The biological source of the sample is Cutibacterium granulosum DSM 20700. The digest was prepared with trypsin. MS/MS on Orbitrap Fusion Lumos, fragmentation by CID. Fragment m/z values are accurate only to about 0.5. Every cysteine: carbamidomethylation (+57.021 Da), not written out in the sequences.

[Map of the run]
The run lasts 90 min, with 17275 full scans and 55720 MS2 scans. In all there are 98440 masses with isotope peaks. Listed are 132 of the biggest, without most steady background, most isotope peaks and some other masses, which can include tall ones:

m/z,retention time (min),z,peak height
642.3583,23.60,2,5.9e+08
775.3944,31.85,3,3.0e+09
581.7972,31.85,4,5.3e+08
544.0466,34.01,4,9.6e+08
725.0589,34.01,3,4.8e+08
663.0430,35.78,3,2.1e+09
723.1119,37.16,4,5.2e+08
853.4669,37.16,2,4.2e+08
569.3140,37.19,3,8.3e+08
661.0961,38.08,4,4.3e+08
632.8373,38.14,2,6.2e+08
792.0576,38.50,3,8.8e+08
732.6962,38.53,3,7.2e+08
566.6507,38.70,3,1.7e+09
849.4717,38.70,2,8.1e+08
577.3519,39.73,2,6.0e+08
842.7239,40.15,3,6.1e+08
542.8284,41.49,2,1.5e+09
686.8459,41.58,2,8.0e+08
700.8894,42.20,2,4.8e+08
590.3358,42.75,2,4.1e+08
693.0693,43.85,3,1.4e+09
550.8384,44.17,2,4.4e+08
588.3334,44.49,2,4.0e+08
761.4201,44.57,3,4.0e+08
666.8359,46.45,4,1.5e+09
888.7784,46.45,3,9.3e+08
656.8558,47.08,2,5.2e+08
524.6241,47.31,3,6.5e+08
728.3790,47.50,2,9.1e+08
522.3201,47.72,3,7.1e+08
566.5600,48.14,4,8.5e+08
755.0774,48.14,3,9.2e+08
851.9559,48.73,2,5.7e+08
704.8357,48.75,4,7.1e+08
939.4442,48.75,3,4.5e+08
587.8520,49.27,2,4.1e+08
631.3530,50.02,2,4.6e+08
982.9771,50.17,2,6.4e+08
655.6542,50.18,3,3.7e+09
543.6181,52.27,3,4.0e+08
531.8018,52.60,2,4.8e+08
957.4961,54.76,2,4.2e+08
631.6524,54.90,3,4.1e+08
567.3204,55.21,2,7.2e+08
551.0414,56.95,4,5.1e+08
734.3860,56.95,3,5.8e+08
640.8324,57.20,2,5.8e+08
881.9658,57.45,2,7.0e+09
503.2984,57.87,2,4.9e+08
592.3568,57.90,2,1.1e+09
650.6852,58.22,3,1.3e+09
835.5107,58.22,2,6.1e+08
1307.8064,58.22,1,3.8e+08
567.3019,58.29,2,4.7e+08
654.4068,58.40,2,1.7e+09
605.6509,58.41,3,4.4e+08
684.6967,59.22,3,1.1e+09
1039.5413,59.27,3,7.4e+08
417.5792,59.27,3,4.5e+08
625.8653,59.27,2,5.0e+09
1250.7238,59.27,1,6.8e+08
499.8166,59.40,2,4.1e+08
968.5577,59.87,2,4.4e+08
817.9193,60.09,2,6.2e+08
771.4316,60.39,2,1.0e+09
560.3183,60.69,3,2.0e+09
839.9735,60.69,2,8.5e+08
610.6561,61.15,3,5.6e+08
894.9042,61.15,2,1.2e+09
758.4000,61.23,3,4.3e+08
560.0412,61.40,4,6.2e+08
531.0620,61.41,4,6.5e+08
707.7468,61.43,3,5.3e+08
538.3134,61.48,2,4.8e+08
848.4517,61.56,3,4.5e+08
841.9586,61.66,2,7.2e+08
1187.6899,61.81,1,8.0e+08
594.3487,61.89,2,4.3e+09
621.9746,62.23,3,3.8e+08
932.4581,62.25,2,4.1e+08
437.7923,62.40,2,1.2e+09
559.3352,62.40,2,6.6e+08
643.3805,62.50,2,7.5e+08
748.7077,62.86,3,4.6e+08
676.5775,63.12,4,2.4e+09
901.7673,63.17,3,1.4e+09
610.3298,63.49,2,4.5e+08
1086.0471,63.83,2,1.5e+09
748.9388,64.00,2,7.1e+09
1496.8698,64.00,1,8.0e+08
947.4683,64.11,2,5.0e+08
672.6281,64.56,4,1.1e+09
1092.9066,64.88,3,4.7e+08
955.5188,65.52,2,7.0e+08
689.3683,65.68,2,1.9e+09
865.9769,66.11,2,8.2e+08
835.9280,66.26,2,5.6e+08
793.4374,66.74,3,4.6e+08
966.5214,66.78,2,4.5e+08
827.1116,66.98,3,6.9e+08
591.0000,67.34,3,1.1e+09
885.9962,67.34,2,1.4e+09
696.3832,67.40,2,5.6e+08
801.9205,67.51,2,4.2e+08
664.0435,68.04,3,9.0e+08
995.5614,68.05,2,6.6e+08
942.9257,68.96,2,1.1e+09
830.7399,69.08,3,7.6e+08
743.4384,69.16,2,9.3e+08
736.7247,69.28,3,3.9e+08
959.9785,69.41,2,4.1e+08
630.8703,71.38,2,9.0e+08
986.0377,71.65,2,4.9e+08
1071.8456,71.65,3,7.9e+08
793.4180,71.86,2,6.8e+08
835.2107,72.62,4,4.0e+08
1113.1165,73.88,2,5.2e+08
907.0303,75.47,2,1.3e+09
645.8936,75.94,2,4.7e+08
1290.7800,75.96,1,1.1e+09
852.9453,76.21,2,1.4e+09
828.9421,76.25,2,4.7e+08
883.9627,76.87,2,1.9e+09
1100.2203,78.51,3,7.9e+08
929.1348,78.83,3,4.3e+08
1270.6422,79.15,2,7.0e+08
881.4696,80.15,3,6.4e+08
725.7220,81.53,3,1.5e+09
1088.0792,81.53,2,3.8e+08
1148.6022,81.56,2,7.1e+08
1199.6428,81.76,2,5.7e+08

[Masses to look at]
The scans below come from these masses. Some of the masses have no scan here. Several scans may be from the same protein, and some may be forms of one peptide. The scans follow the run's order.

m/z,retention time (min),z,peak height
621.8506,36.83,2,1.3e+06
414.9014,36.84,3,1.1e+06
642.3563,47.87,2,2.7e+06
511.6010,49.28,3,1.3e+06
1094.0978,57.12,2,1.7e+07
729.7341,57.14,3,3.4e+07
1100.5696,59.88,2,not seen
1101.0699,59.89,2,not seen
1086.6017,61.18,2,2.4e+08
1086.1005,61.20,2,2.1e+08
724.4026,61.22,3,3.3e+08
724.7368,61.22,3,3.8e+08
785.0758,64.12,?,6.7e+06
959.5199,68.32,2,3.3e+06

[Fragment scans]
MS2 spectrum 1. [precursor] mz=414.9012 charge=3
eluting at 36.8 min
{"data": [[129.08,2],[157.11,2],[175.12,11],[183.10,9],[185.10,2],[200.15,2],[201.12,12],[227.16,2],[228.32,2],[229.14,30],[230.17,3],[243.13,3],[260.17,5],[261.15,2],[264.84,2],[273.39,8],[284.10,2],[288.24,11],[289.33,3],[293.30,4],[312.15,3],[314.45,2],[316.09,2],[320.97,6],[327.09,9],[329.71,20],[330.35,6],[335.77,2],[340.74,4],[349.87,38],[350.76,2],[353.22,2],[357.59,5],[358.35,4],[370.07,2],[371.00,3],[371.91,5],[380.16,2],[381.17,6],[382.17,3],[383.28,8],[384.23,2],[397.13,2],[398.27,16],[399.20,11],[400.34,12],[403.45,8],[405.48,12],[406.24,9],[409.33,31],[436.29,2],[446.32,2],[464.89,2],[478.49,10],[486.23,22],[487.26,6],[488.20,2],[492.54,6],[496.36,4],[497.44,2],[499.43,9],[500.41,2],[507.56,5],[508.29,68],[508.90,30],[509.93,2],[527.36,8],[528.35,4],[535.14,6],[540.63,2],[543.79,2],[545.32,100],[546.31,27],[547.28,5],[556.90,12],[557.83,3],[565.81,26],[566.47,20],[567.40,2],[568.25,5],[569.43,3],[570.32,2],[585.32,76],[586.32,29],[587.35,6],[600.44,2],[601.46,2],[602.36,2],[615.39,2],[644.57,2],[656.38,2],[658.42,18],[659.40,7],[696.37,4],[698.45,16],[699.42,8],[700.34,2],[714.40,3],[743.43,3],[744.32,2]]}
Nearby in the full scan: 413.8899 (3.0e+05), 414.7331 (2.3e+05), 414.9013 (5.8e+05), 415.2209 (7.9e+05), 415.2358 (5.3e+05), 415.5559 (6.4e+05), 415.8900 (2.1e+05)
Ions assigned:
* 175.12 = y1 +R
* 288.24 = y2 +I
* 545.32 = y4 +EQ
* 273.39 = y4²⁺
* 658.42 = y5 +L
* 329.71 = y5²⁺
* 260.17 = b2 +KM
* 486.23 = b4 +PE
* 585.32 = b5 +V
* 698.45 = b6 +L
* 349.87 = b6²⁺
* 478.49 = b8²⁺ +EQ
* 157.11 = y1-H2O
* 398.27 = y3-H2O
* 243.13 = b2-NH3
* 405.48 = b7-H2O²⁺
* 487.26 = b4 M+1
* 546.31 = y4 M+1
* 586.32 = b5 M+1
* 659.40 = y5 M+1
* 699.42 = b6 M+1
Peptide call: KMPEVLEQIR [0.99]

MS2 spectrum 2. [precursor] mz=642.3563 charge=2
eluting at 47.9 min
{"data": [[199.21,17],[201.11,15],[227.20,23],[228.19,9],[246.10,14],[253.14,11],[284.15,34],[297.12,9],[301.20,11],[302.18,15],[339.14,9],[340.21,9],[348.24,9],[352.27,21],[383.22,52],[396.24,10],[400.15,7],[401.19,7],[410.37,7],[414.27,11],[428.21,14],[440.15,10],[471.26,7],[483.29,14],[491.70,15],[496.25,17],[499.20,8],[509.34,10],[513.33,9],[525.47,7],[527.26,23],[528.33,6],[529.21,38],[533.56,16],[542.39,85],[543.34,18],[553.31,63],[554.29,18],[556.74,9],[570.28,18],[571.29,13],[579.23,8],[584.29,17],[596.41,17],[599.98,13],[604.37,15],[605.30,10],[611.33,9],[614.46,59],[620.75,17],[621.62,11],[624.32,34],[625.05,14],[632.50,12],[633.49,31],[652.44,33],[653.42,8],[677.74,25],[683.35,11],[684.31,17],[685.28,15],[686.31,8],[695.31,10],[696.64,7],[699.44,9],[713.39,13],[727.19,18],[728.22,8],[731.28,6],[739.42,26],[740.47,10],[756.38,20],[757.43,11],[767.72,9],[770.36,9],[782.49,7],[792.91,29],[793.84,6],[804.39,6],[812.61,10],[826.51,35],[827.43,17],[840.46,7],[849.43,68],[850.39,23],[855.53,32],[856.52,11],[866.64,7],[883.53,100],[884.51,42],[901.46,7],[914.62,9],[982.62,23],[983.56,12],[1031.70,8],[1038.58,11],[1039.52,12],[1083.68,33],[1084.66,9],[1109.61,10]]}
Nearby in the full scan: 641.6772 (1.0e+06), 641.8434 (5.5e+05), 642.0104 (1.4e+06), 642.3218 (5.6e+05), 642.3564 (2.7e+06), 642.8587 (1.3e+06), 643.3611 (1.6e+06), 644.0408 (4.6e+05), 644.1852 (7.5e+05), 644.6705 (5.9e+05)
Ions assigned: none made
Peptide call: no peptide assigned

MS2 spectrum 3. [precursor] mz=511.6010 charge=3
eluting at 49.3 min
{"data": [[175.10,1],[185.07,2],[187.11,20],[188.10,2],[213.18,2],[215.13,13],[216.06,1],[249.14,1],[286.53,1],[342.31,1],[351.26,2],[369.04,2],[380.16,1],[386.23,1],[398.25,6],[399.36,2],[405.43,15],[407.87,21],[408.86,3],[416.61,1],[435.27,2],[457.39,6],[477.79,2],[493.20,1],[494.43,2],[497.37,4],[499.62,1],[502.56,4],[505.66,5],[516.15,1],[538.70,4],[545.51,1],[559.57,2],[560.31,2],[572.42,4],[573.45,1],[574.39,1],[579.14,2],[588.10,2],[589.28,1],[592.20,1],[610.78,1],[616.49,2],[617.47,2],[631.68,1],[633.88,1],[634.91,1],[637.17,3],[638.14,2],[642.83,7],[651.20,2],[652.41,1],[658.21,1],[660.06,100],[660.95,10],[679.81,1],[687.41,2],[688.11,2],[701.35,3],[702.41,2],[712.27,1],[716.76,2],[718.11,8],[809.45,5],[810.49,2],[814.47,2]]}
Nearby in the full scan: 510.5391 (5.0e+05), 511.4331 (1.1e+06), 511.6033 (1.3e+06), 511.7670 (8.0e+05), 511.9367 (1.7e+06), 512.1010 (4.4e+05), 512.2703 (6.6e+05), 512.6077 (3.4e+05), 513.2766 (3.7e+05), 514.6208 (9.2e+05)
Ions assigned: none made
Peptide call: no confident match

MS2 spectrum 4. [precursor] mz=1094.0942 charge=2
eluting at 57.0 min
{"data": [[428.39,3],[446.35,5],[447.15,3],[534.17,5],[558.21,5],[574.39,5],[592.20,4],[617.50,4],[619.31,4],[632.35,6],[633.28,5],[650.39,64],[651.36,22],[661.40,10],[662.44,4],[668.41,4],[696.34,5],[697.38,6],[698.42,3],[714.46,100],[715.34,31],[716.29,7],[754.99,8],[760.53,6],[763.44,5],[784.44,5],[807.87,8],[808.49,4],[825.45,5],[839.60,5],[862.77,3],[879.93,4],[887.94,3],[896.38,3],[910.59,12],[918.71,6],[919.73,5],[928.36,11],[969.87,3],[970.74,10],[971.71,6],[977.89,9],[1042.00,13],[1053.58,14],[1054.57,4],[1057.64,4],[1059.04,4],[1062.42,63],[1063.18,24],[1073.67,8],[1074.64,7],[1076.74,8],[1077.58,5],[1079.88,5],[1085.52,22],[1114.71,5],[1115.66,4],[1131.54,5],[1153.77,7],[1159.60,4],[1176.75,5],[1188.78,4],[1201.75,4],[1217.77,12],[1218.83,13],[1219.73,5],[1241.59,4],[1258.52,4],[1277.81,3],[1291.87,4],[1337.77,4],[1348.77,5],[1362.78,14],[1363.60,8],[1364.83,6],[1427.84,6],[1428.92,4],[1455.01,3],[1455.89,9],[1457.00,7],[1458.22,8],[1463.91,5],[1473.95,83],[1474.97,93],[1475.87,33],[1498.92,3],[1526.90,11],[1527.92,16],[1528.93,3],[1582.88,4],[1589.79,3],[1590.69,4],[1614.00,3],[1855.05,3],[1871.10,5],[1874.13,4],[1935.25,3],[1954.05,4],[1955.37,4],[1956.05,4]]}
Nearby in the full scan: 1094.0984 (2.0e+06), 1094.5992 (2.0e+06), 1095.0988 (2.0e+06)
Ions assigned:
* 446.35 = y4
* 574.39 = y5 +Q
* 661.40 = y6 +S
* 760.53 = y7 +V
* 970.74 = y9 +PL
* 1057.64 = y10 +S
* 1114.71 = y11 +G
* 1277.81 = y12 +Y
* 1473.95 = y14 +PV
* 714.46 = b6
* 910.59 = b8 +PV
* 1073.67 = b9 +Y
* 1217.77 = b11 +GS
* 1427.84 = b13 +PL
* 1526.90 = b14 +V
* 1614.00 = b15 +S
* 1855.05 = b17 +QL
* 928.36 = b17²⁺
* 977.89 = b18²⁺ +V
* 428.39 = y4-H2O
* 1455.89 = y14-H2O
* 697.38 = b6-NH3
* 754.99 = b14-H2O²⁺
* 1498.92 = a14
* 1085.52 = precursor-H2O²⁺
* 662.44 = y6 M+1
* 698.42 = b6-NH3 M+1
* 715.34 = b6 M+1
* 971.71 = y9 M+1
* 1115.66 = y11 M+1
* 1428.92 = b13 M+1
* 1474.97 = y14 M+1
Peptide call: RPVM(ox)VDPVYGSPLVSQLVSK [0.99]

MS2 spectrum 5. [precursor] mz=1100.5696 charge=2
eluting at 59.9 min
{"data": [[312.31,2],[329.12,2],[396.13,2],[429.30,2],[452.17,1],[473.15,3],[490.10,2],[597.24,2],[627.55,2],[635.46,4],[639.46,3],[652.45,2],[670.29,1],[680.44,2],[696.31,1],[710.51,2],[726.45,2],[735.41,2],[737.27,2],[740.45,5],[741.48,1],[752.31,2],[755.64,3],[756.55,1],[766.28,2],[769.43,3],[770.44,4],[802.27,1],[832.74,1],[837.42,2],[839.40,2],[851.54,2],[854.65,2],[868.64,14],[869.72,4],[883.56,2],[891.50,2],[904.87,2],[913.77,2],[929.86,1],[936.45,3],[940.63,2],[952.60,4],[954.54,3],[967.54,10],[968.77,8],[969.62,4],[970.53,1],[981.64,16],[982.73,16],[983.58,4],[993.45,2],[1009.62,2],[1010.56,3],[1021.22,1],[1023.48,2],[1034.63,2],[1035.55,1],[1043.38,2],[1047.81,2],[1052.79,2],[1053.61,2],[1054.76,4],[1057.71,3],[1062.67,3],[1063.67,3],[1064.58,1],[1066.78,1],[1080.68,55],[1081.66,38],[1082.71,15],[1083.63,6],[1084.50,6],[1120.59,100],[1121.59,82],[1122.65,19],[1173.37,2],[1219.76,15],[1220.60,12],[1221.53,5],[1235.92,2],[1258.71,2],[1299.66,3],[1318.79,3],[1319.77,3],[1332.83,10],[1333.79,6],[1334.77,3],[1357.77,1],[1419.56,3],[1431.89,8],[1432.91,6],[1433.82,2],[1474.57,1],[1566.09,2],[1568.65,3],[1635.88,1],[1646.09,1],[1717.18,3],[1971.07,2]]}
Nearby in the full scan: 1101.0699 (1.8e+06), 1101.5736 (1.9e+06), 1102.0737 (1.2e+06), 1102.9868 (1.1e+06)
Ions assigned:
* 635.46 = y7
* 936.45 = y10 +TEA
* 1120.59 = y12 +PS
* 1219.76 = y13 +V
* 1332.83 = y14 +L
* 1431.89 = y15 +V
* 769.43 = b7
* 868.64 = b8 +V
* 981.64 = b9 +L
* 1080.68 = b10 +V
* 1566.09 = b15
* 652.45 = b6-H2O
* 1062.67 = b10-H2O
* 1052.79 = a10
* 869.72 = b8 M+1
* 1081.66 = b10 M+1
* 1121.59 = y12 M+1
* 1220.60 = y13 M+1
* 1333.79 = y14 M+1
* 1432.91 = y15 M+1
Peptide call: ILQEADVVLVPSTEASAGGMGR [0.90]

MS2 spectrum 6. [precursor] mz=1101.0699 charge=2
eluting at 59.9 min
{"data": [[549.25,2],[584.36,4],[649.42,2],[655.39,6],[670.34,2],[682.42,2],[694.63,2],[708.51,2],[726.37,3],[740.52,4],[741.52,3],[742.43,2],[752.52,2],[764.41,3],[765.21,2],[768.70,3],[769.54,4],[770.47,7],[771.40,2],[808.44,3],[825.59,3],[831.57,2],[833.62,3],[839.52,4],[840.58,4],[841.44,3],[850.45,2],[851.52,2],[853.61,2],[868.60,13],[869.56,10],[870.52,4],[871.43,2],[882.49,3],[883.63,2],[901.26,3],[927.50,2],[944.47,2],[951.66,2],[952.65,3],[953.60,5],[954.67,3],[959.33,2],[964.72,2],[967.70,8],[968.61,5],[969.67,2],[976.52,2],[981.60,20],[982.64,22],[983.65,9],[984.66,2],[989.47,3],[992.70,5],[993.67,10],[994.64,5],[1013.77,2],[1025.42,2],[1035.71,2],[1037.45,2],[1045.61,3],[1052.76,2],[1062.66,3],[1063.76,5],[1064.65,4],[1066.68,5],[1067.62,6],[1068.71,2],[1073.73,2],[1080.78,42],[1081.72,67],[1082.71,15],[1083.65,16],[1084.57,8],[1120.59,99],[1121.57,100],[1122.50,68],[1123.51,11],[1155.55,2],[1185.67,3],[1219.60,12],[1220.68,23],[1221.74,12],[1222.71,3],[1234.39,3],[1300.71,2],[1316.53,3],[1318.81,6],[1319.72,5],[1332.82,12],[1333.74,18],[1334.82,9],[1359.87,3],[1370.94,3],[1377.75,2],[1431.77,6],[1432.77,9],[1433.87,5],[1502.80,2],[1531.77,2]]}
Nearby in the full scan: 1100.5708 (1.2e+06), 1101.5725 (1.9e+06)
Ions assigned:
* 1120.59 = y12
* 1219.60 = y13 +V
* 1332.82 = y14 +L
* 1431.77 = y15 +V
* 670.34 = b6
* 769.54 = b7 +V
* 868.60 = b8 +V
* 981.60 = b9 +L
* 1080.78 = b10 +V
* 752.52 = b7-NH3
* 964.72 = b9-NH3
* 1062.66 = b10-H2O
* 1063.76 = b10-NH3
* 840.58 = a8
* 953.60 = a9
* 1064.65 = b10-NH3 M+1
Peptide call: ILQEADVVLVPSTEASAGGMGR as its M+1 isotope [0.60] / another sequence or form [0.40]

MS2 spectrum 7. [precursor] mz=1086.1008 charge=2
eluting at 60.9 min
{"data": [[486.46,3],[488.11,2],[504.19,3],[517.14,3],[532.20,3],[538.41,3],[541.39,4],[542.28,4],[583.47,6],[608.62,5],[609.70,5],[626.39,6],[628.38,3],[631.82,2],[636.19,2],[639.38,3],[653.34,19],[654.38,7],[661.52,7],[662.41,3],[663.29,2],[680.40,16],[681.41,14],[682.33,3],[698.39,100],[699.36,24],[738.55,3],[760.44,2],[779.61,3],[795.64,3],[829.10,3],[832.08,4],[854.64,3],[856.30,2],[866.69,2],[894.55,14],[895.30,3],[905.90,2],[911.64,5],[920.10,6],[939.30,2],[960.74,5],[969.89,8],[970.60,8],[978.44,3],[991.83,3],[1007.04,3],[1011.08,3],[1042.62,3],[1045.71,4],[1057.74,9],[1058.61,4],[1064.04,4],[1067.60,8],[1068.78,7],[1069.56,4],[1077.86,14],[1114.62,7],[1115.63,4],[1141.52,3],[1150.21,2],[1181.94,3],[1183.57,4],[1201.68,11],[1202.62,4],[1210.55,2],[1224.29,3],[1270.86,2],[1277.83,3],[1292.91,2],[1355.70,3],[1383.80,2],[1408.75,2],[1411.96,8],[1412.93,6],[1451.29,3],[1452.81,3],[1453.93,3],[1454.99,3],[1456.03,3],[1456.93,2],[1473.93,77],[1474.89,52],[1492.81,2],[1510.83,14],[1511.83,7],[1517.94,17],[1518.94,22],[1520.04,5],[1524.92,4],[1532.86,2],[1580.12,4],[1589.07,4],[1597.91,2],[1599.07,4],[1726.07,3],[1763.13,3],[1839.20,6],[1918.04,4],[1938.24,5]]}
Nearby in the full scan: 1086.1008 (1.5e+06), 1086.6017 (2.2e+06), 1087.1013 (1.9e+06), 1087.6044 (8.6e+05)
Compared with scan 4, the neutral mass is about 15.99 Da lighter. Shared peaks include scan 4's y6, y7, y9, y10, y12 and y14. Moved by the same mass: scan 4's b6 to 698.39, b8 to 894.55, b11 to 1201.68, b14 to 1510.83, b15 to 1597.91.
Ions assigned:
* 661.52 = y6
* 760.44 = y7 +V
* 970.60 = y9 +PL
* 1057.74 = y10 +S
* 1277.83 = y12 +YG
* 639.38 = y12²⁺
* 1473.93 = y14 +PV
* 1918.04 = y18
* 583.47 = b5
* 698.39 = b6 +D
* 894.55 = b8 +PV
* 1201.68 = b11 +YGS
* 1510.83 = b14 +PLV
* 1597.91 = b15 +S
* 1726.07 = b16 +Q
* 1938.24 = b18 +LV
* 969.89 = b18²⁺
* 680.40 = b6-H2O
* 1183.57 = b11-H2O
* 1492.81 = b14-H2O
* 1383.80 = a13
* 1077.86 = precursor-NH3²⁺
* 662.41 = y6 M+1
* 699.36 = b6 M+1
* 1058.61 = y10 M+1
* 1202.62 = b11 M+1
* 1474.89 = y14 M+1
* 1511.83 = b14 M+1
Peptide call: RPVMVDPVYGSPLVSQLVSK [0.99]

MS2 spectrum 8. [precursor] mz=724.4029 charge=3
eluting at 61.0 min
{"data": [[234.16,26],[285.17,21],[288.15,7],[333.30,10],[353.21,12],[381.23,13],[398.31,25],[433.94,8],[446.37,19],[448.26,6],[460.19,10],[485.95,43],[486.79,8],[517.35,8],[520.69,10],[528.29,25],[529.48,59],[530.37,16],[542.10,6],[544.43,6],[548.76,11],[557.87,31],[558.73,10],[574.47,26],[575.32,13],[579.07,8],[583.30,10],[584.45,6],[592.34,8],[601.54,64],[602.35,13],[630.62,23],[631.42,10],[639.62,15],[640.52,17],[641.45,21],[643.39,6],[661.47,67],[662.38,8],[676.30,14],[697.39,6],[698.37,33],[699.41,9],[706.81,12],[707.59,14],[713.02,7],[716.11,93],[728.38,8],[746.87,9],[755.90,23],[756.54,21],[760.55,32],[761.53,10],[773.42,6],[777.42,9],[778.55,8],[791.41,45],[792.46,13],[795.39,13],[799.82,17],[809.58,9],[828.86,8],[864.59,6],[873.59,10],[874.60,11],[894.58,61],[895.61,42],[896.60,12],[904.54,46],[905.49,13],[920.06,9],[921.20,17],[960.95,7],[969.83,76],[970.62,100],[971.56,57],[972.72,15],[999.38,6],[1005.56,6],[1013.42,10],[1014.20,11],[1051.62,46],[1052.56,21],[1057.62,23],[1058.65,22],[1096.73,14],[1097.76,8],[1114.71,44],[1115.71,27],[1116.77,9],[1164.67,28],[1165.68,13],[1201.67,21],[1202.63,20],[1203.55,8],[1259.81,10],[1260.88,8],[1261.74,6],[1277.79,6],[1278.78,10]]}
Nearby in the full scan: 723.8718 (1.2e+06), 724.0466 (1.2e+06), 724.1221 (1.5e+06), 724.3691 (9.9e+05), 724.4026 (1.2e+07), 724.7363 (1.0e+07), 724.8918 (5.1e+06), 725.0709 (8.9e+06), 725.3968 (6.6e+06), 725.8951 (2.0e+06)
The same neutral mass as scan 7, in a different charge state and at about the same time. The peaks in common include that scan's b8, b11, b18²⁺, y6, y7, y9, y12 and y12²⁺.
Ions assigned:
* 234.16 = y2 +SK
* 333.30 = y3 +V
* 446.37 = y4 +L
* 574.47 = y5 +Q
* 661.47 = y6 +S
* 760.55 = y7 +V
* 873.59 = y8 +L
* 970.62 = y9 +P
* 485.95 = y9²⁺
* 1114.71 = y11 +GS
* 1277.79 = y12 +Y
* 639.62 = y12²⁺
* 353.21 = b3 +RPV
* 583.30 = b5 +MV
* 698.37 = b6 +D
* 398.31 = b7²⁺ +P
* 894.58 = b8 +V
* 1201.67 = b11 +YGS
* 601.54 = b11²⁺
* 755.90 = b14²⁺ +PLV
* 799.82 = b15²⁺ +S
* 920.06 = b17²⁺ +QL
* 969.83 = b18²⁺ +V
* 1013.42 = b19²⁺ +S
* 643.39 = y6-H2O
* 777.42 = b7-H2O
* 592.34 = b11-H2O²⁺
* 697.39 = b13-H2O²⁺
* 529.48 = y10²⁺ or b9²⁺
* 557.87 = y11²⁺ or b10²⁺
* 795.39 = b7 or y15²⁺
* 1057.62 = b9 or y10
* 662.38 = y6 M+1
* 699.41 = b6 M+1
* 761.53 = y7 M+1
* 895.61 = b8 M+1
* 971.56 = y9 M+1
* 1115.71 = y11 M+1
Peptide call: RPVMVDPVYGSPLVSQLVSK [0.99]

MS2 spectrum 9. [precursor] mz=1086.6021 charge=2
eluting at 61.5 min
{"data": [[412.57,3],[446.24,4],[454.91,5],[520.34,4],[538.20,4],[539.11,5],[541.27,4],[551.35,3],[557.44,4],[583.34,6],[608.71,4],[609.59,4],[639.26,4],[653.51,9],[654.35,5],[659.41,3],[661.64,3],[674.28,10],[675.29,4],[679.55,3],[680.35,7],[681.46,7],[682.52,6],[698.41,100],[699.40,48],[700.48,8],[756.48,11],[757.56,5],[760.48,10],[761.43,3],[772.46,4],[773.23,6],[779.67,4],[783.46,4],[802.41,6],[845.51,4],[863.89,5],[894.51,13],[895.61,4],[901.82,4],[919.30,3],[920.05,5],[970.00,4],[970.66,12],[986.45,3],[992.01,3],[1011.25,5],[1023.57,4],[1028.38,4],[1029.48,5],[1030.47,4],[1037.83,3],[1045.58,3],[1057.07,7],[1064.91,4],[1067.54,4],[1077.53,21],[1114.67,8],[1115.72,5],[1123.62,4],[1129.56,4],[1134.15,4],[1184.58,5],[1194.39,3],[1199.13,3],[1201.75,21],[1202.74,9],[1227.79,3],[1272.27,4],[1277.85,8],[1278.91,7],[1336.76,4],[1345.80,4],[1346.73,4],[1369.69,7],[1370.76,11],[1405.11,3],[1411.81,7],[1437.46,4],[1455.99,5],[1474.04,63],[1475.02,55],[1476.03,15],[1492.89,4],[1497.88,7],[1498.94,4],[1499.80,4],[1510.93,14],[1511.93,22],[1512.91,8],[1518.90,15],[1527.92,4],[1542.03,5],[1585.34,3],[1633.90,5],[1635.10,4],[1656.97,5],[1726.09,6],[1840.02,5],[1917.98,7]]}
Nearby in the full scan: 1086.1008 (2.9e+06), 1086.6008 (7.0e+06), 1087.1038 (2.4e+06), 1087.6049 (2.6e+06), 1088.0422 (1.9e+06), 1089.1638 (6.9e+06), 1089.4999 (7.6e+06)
Ions assigned:
* 446.24 = y4
* 760.48 = y7 +VSQ
* 970.66 = y9 +PL
* 1277.85 = y12 +YGS
* 1474.04 = y14 +PV
* 583.34 = b5
* 698.41 = b6 +D
* 894.51 = b8 +PV
* 1201.75 = b11 +YGS
* 1411.81 = b13 +PL
* 1510.93 = b14 +V
* 1726.09 = b16 +SQ
* 557.44 = y5-NH3
* 680.35 = b6-H2O
* 1184.58 = b11-NH3
* 1492.89 = b14-H2O
* 699.40 = b6 M+1
* 761.43 = y7 M+1
* 895.61 = b8 M+1
* 1202.74 = b11 M+1
* 1278.91 = y12 M+1
* 1475.02 = y14 M+1
Peptide call: RPVMVDPVYGSPLVSQLVSK as its M+1 isotope [0.99]

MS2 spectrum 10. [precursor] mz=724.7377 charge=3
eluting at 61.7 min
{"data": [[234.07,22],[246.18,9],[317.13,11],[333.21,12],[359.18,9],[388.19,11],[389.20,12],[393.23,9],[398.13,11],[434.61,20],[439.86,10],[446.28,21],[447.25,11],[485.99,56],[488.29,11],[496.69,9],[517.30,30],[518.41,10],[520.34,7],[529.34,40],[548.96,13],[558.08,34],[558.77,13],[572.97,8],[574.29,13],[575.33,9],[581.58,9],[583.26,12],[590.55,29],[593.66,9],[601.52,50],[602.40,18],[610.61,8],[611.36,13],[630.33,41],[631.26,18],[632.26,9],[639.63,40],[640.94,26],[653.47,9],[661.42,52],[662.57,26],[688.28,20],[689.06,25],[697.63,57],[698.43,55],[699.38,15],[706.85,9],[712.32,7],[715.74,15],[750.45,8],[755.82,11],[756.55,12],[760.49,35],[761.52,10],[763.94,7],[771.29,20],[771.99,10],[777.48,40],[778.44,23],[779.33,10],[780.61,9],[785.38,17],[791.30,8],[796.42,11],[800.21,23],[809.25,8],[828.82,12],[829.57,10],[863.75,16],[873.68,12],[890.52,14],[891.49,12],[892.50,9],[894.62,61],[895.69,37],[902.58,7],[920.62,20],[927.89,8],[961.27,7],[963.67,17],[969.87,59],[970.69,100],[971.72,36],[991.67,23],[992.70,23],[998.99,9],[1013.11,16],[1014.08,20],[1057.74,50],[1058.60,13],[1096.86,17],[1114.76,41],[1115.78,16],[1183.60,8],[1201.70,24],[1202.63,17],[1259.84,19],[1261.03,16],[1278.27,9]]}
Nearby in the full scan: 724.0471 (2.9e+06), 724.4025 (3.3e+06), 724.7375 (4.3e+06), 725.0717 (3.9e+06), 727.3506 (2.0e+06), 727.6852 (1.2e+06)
Ions assigned:
* 333.21 = y3 +VSK
* 446.28 = y4 +L
* 661.42 = y6 +SQ
* 760.49 = y7 +V
* 873.68 = y8 +L
* 970.69 = y9 +P
* 485.99 = y9²⁺
* 1057.74 = y10 +S
* 1114.76 = y11 +G
* 639.63 = y12²⁺ +Y
* 689.06 = y13²⁺ +V
* 894.62 = b8
* 1201.70 = b11 +YGS
* 601.52 = b11²⁺
* 863.75 = b16²⁺
* 969.87 = b18²⁺ +LV
* 1013.11 = b19²⁺ +S
* 777.48 = b7-H2O
* 1183.60 = b11-H2O
* 697.63 = b13-H2O²⁺
* 529.34 = y10²⁺ or b9²⁺
* 548.96 = b10-H2O²⁺ or y11-H2O²⁺
* 558.08 = y11²⁺ or b10²⁺
* 662.57 = y6 M+1
* 761.52 = y7 M+1
* 895.69 = b8 M+1
* 971.72 = y9 M+1
* 1058.60 = y10 M+1
* 1115.78 = y11 M+1
* 1202.63 = b11 M+1
Peptide call: RPVMVDPVYGSPLVSQLVSK as its M+1 isotope [0.99]

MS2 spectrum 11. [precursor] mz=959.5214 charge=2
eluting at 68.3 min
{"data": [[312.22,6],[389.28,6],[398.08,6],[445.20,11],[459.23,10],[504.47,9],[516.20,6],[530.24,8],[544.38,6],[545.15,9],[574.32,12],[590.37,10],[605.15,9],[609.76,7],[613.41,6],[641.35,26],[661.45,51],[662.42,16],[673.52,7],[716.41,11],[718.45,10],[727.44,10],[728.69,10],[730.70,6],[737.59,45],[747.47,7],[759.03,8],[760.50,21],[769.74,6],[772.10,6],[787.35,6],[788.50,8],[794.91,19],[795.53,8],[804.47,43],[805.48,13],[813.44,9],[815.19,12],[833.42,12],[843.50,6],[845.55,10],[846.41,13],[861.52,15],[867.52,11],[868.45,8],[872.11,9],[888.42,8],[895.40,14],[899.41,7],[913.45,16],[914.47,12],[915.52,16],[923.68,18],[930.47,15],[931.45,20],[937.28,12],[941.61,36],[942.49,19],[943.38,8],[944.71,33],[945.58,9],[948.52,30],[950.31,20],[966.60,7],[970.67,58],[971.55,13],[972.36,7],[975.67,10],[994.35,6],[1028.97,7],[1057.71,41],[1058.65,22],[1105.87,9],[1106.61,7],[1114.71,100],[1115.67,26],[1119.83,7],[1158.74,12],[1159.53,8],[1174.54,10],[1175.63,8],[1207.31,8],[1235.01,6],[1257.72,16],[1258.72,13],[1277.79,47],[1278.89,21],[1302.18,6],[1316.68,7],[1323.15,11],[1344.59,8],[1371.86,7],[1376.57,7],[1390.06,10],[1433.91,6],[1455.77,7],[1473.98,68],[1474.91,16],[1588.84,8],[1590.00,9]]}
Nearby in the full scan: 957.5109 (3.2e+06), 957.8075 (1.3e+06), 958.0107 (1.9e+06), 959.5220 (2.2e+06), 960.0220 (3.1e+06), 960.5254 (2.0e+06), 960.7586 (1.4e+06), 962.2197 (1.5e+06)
Against scan 8, the neutral mass is about 253.16 Da lighter. The peaks in common include that scan's y5, y6, y7, y9, y11 and y12. Shifted by that mass: scan 8's b6 to 445.20 (b4 here), b8 to 641.35 (b6 here), b11 to 948.52 (b9 here).
Ions assigned:
* 574.32 = y5
* 661.45 = y6 +S
* 760.50 = y7 +V
* 970.67 = y9 +PL
* 1057.71 = y10 +S
* 1114.71 = y11 +G
* 1277.79 = y12 +Y
* 1473.98 = y14 +PV
* 737.59 = y14²⁺
* 1588.84 = y15 +D
* 794.91 = y15²⁺
* 445.20 = b4
* 641.35 = b6 +PV
* 804.47 = b7 +Y
* 861.52 = b8 +G
* 948.52 = b9 +S
* 1158.74 = b11 +PL
* 1257.72 = b12 +V
* 312.22 = b3-H2O
* 843.50 = b8-H2O
* 930.47 = b9-H2O
* 1455.77 = b14-NH3
* 613.41 = a6
* 833.42 = a8
* 1316.68 = a13
* 662.42 = y6 M+1
* 805.48 = b7 M+1
* 971.55 = y9 M+1
* 1058.65 = y10 M+1
* 1115.67 = y11 M+1
* 1258.72 = b12 M+1
* 1278.89 = y12 M+1
* 1474.91 = y14 M+1
* 1590.00 = y15 M+1
Peptide call: VMVDPVYGSPLVSQLVSK [0.99]

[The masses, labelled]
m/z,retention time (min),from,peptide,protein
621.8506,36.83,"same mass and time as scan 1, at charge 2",KMPEVLEQIR,Precorrin-2 C(20)-methyltransferase (U1F7F9)
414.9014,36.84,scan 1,KMPEVLEQIR,Precorrin-2 C(20)-methyltransferase (U1F7F9)
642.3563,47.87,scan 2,unknown,-
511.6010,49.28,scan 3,unknown,-
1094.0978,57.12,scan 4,RPVM(ox)VDPVYGSPLVSQLVSK,rpsG
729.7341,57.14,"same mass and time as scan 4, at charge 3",RPVM(ox)VDPVYGSPLVSQLVSK,rpsG
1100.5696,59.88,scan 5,ILQEADVVLVPSTEASAGGMGR,Precorrin-2 C(20)-methyltransferase (U1F7F9)
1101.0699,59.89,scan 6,ILQEADVVLVPSTEASAGGMGR as its M+1 isotope (uncertain),"Precorrin-2 C(20)-methyltransferase (U1F7F9), if the peptide is right"
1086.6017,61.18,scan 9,RPVMVDPVYGSPLVSQLVSK as its M+1 isotope,rpsG
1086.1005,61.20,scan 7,RPVMVDPVYGSPLVSQLVSK,rpsG
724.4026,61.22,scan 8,RPVMVDPVYGSPLVSQLVSK,rpsG
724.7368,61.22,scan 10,RPVMVDPVYGSPLVSQLVSK as its M+1 isotope,rpsG
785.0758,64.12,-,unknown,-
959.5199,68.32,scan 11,VMVDPVYGSPLVSQLVSK,rpsG

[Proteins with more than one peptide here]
- Scans 1 and 5: 2 peptides of Precorrin-2 C(20)-methyltransferase (H641_08792, U1F7F9). These scans cover residues 32-53 and 195-204 of its 254 residues. Scan 6 may belong here too.
- Scans 4, 7, 8, 9, 10 and 11: 2 peptides of Small ribosomal subunit protein uS7 (rpsG, U1F6Y1). These scans cover residues 10-29 of its 156 residues.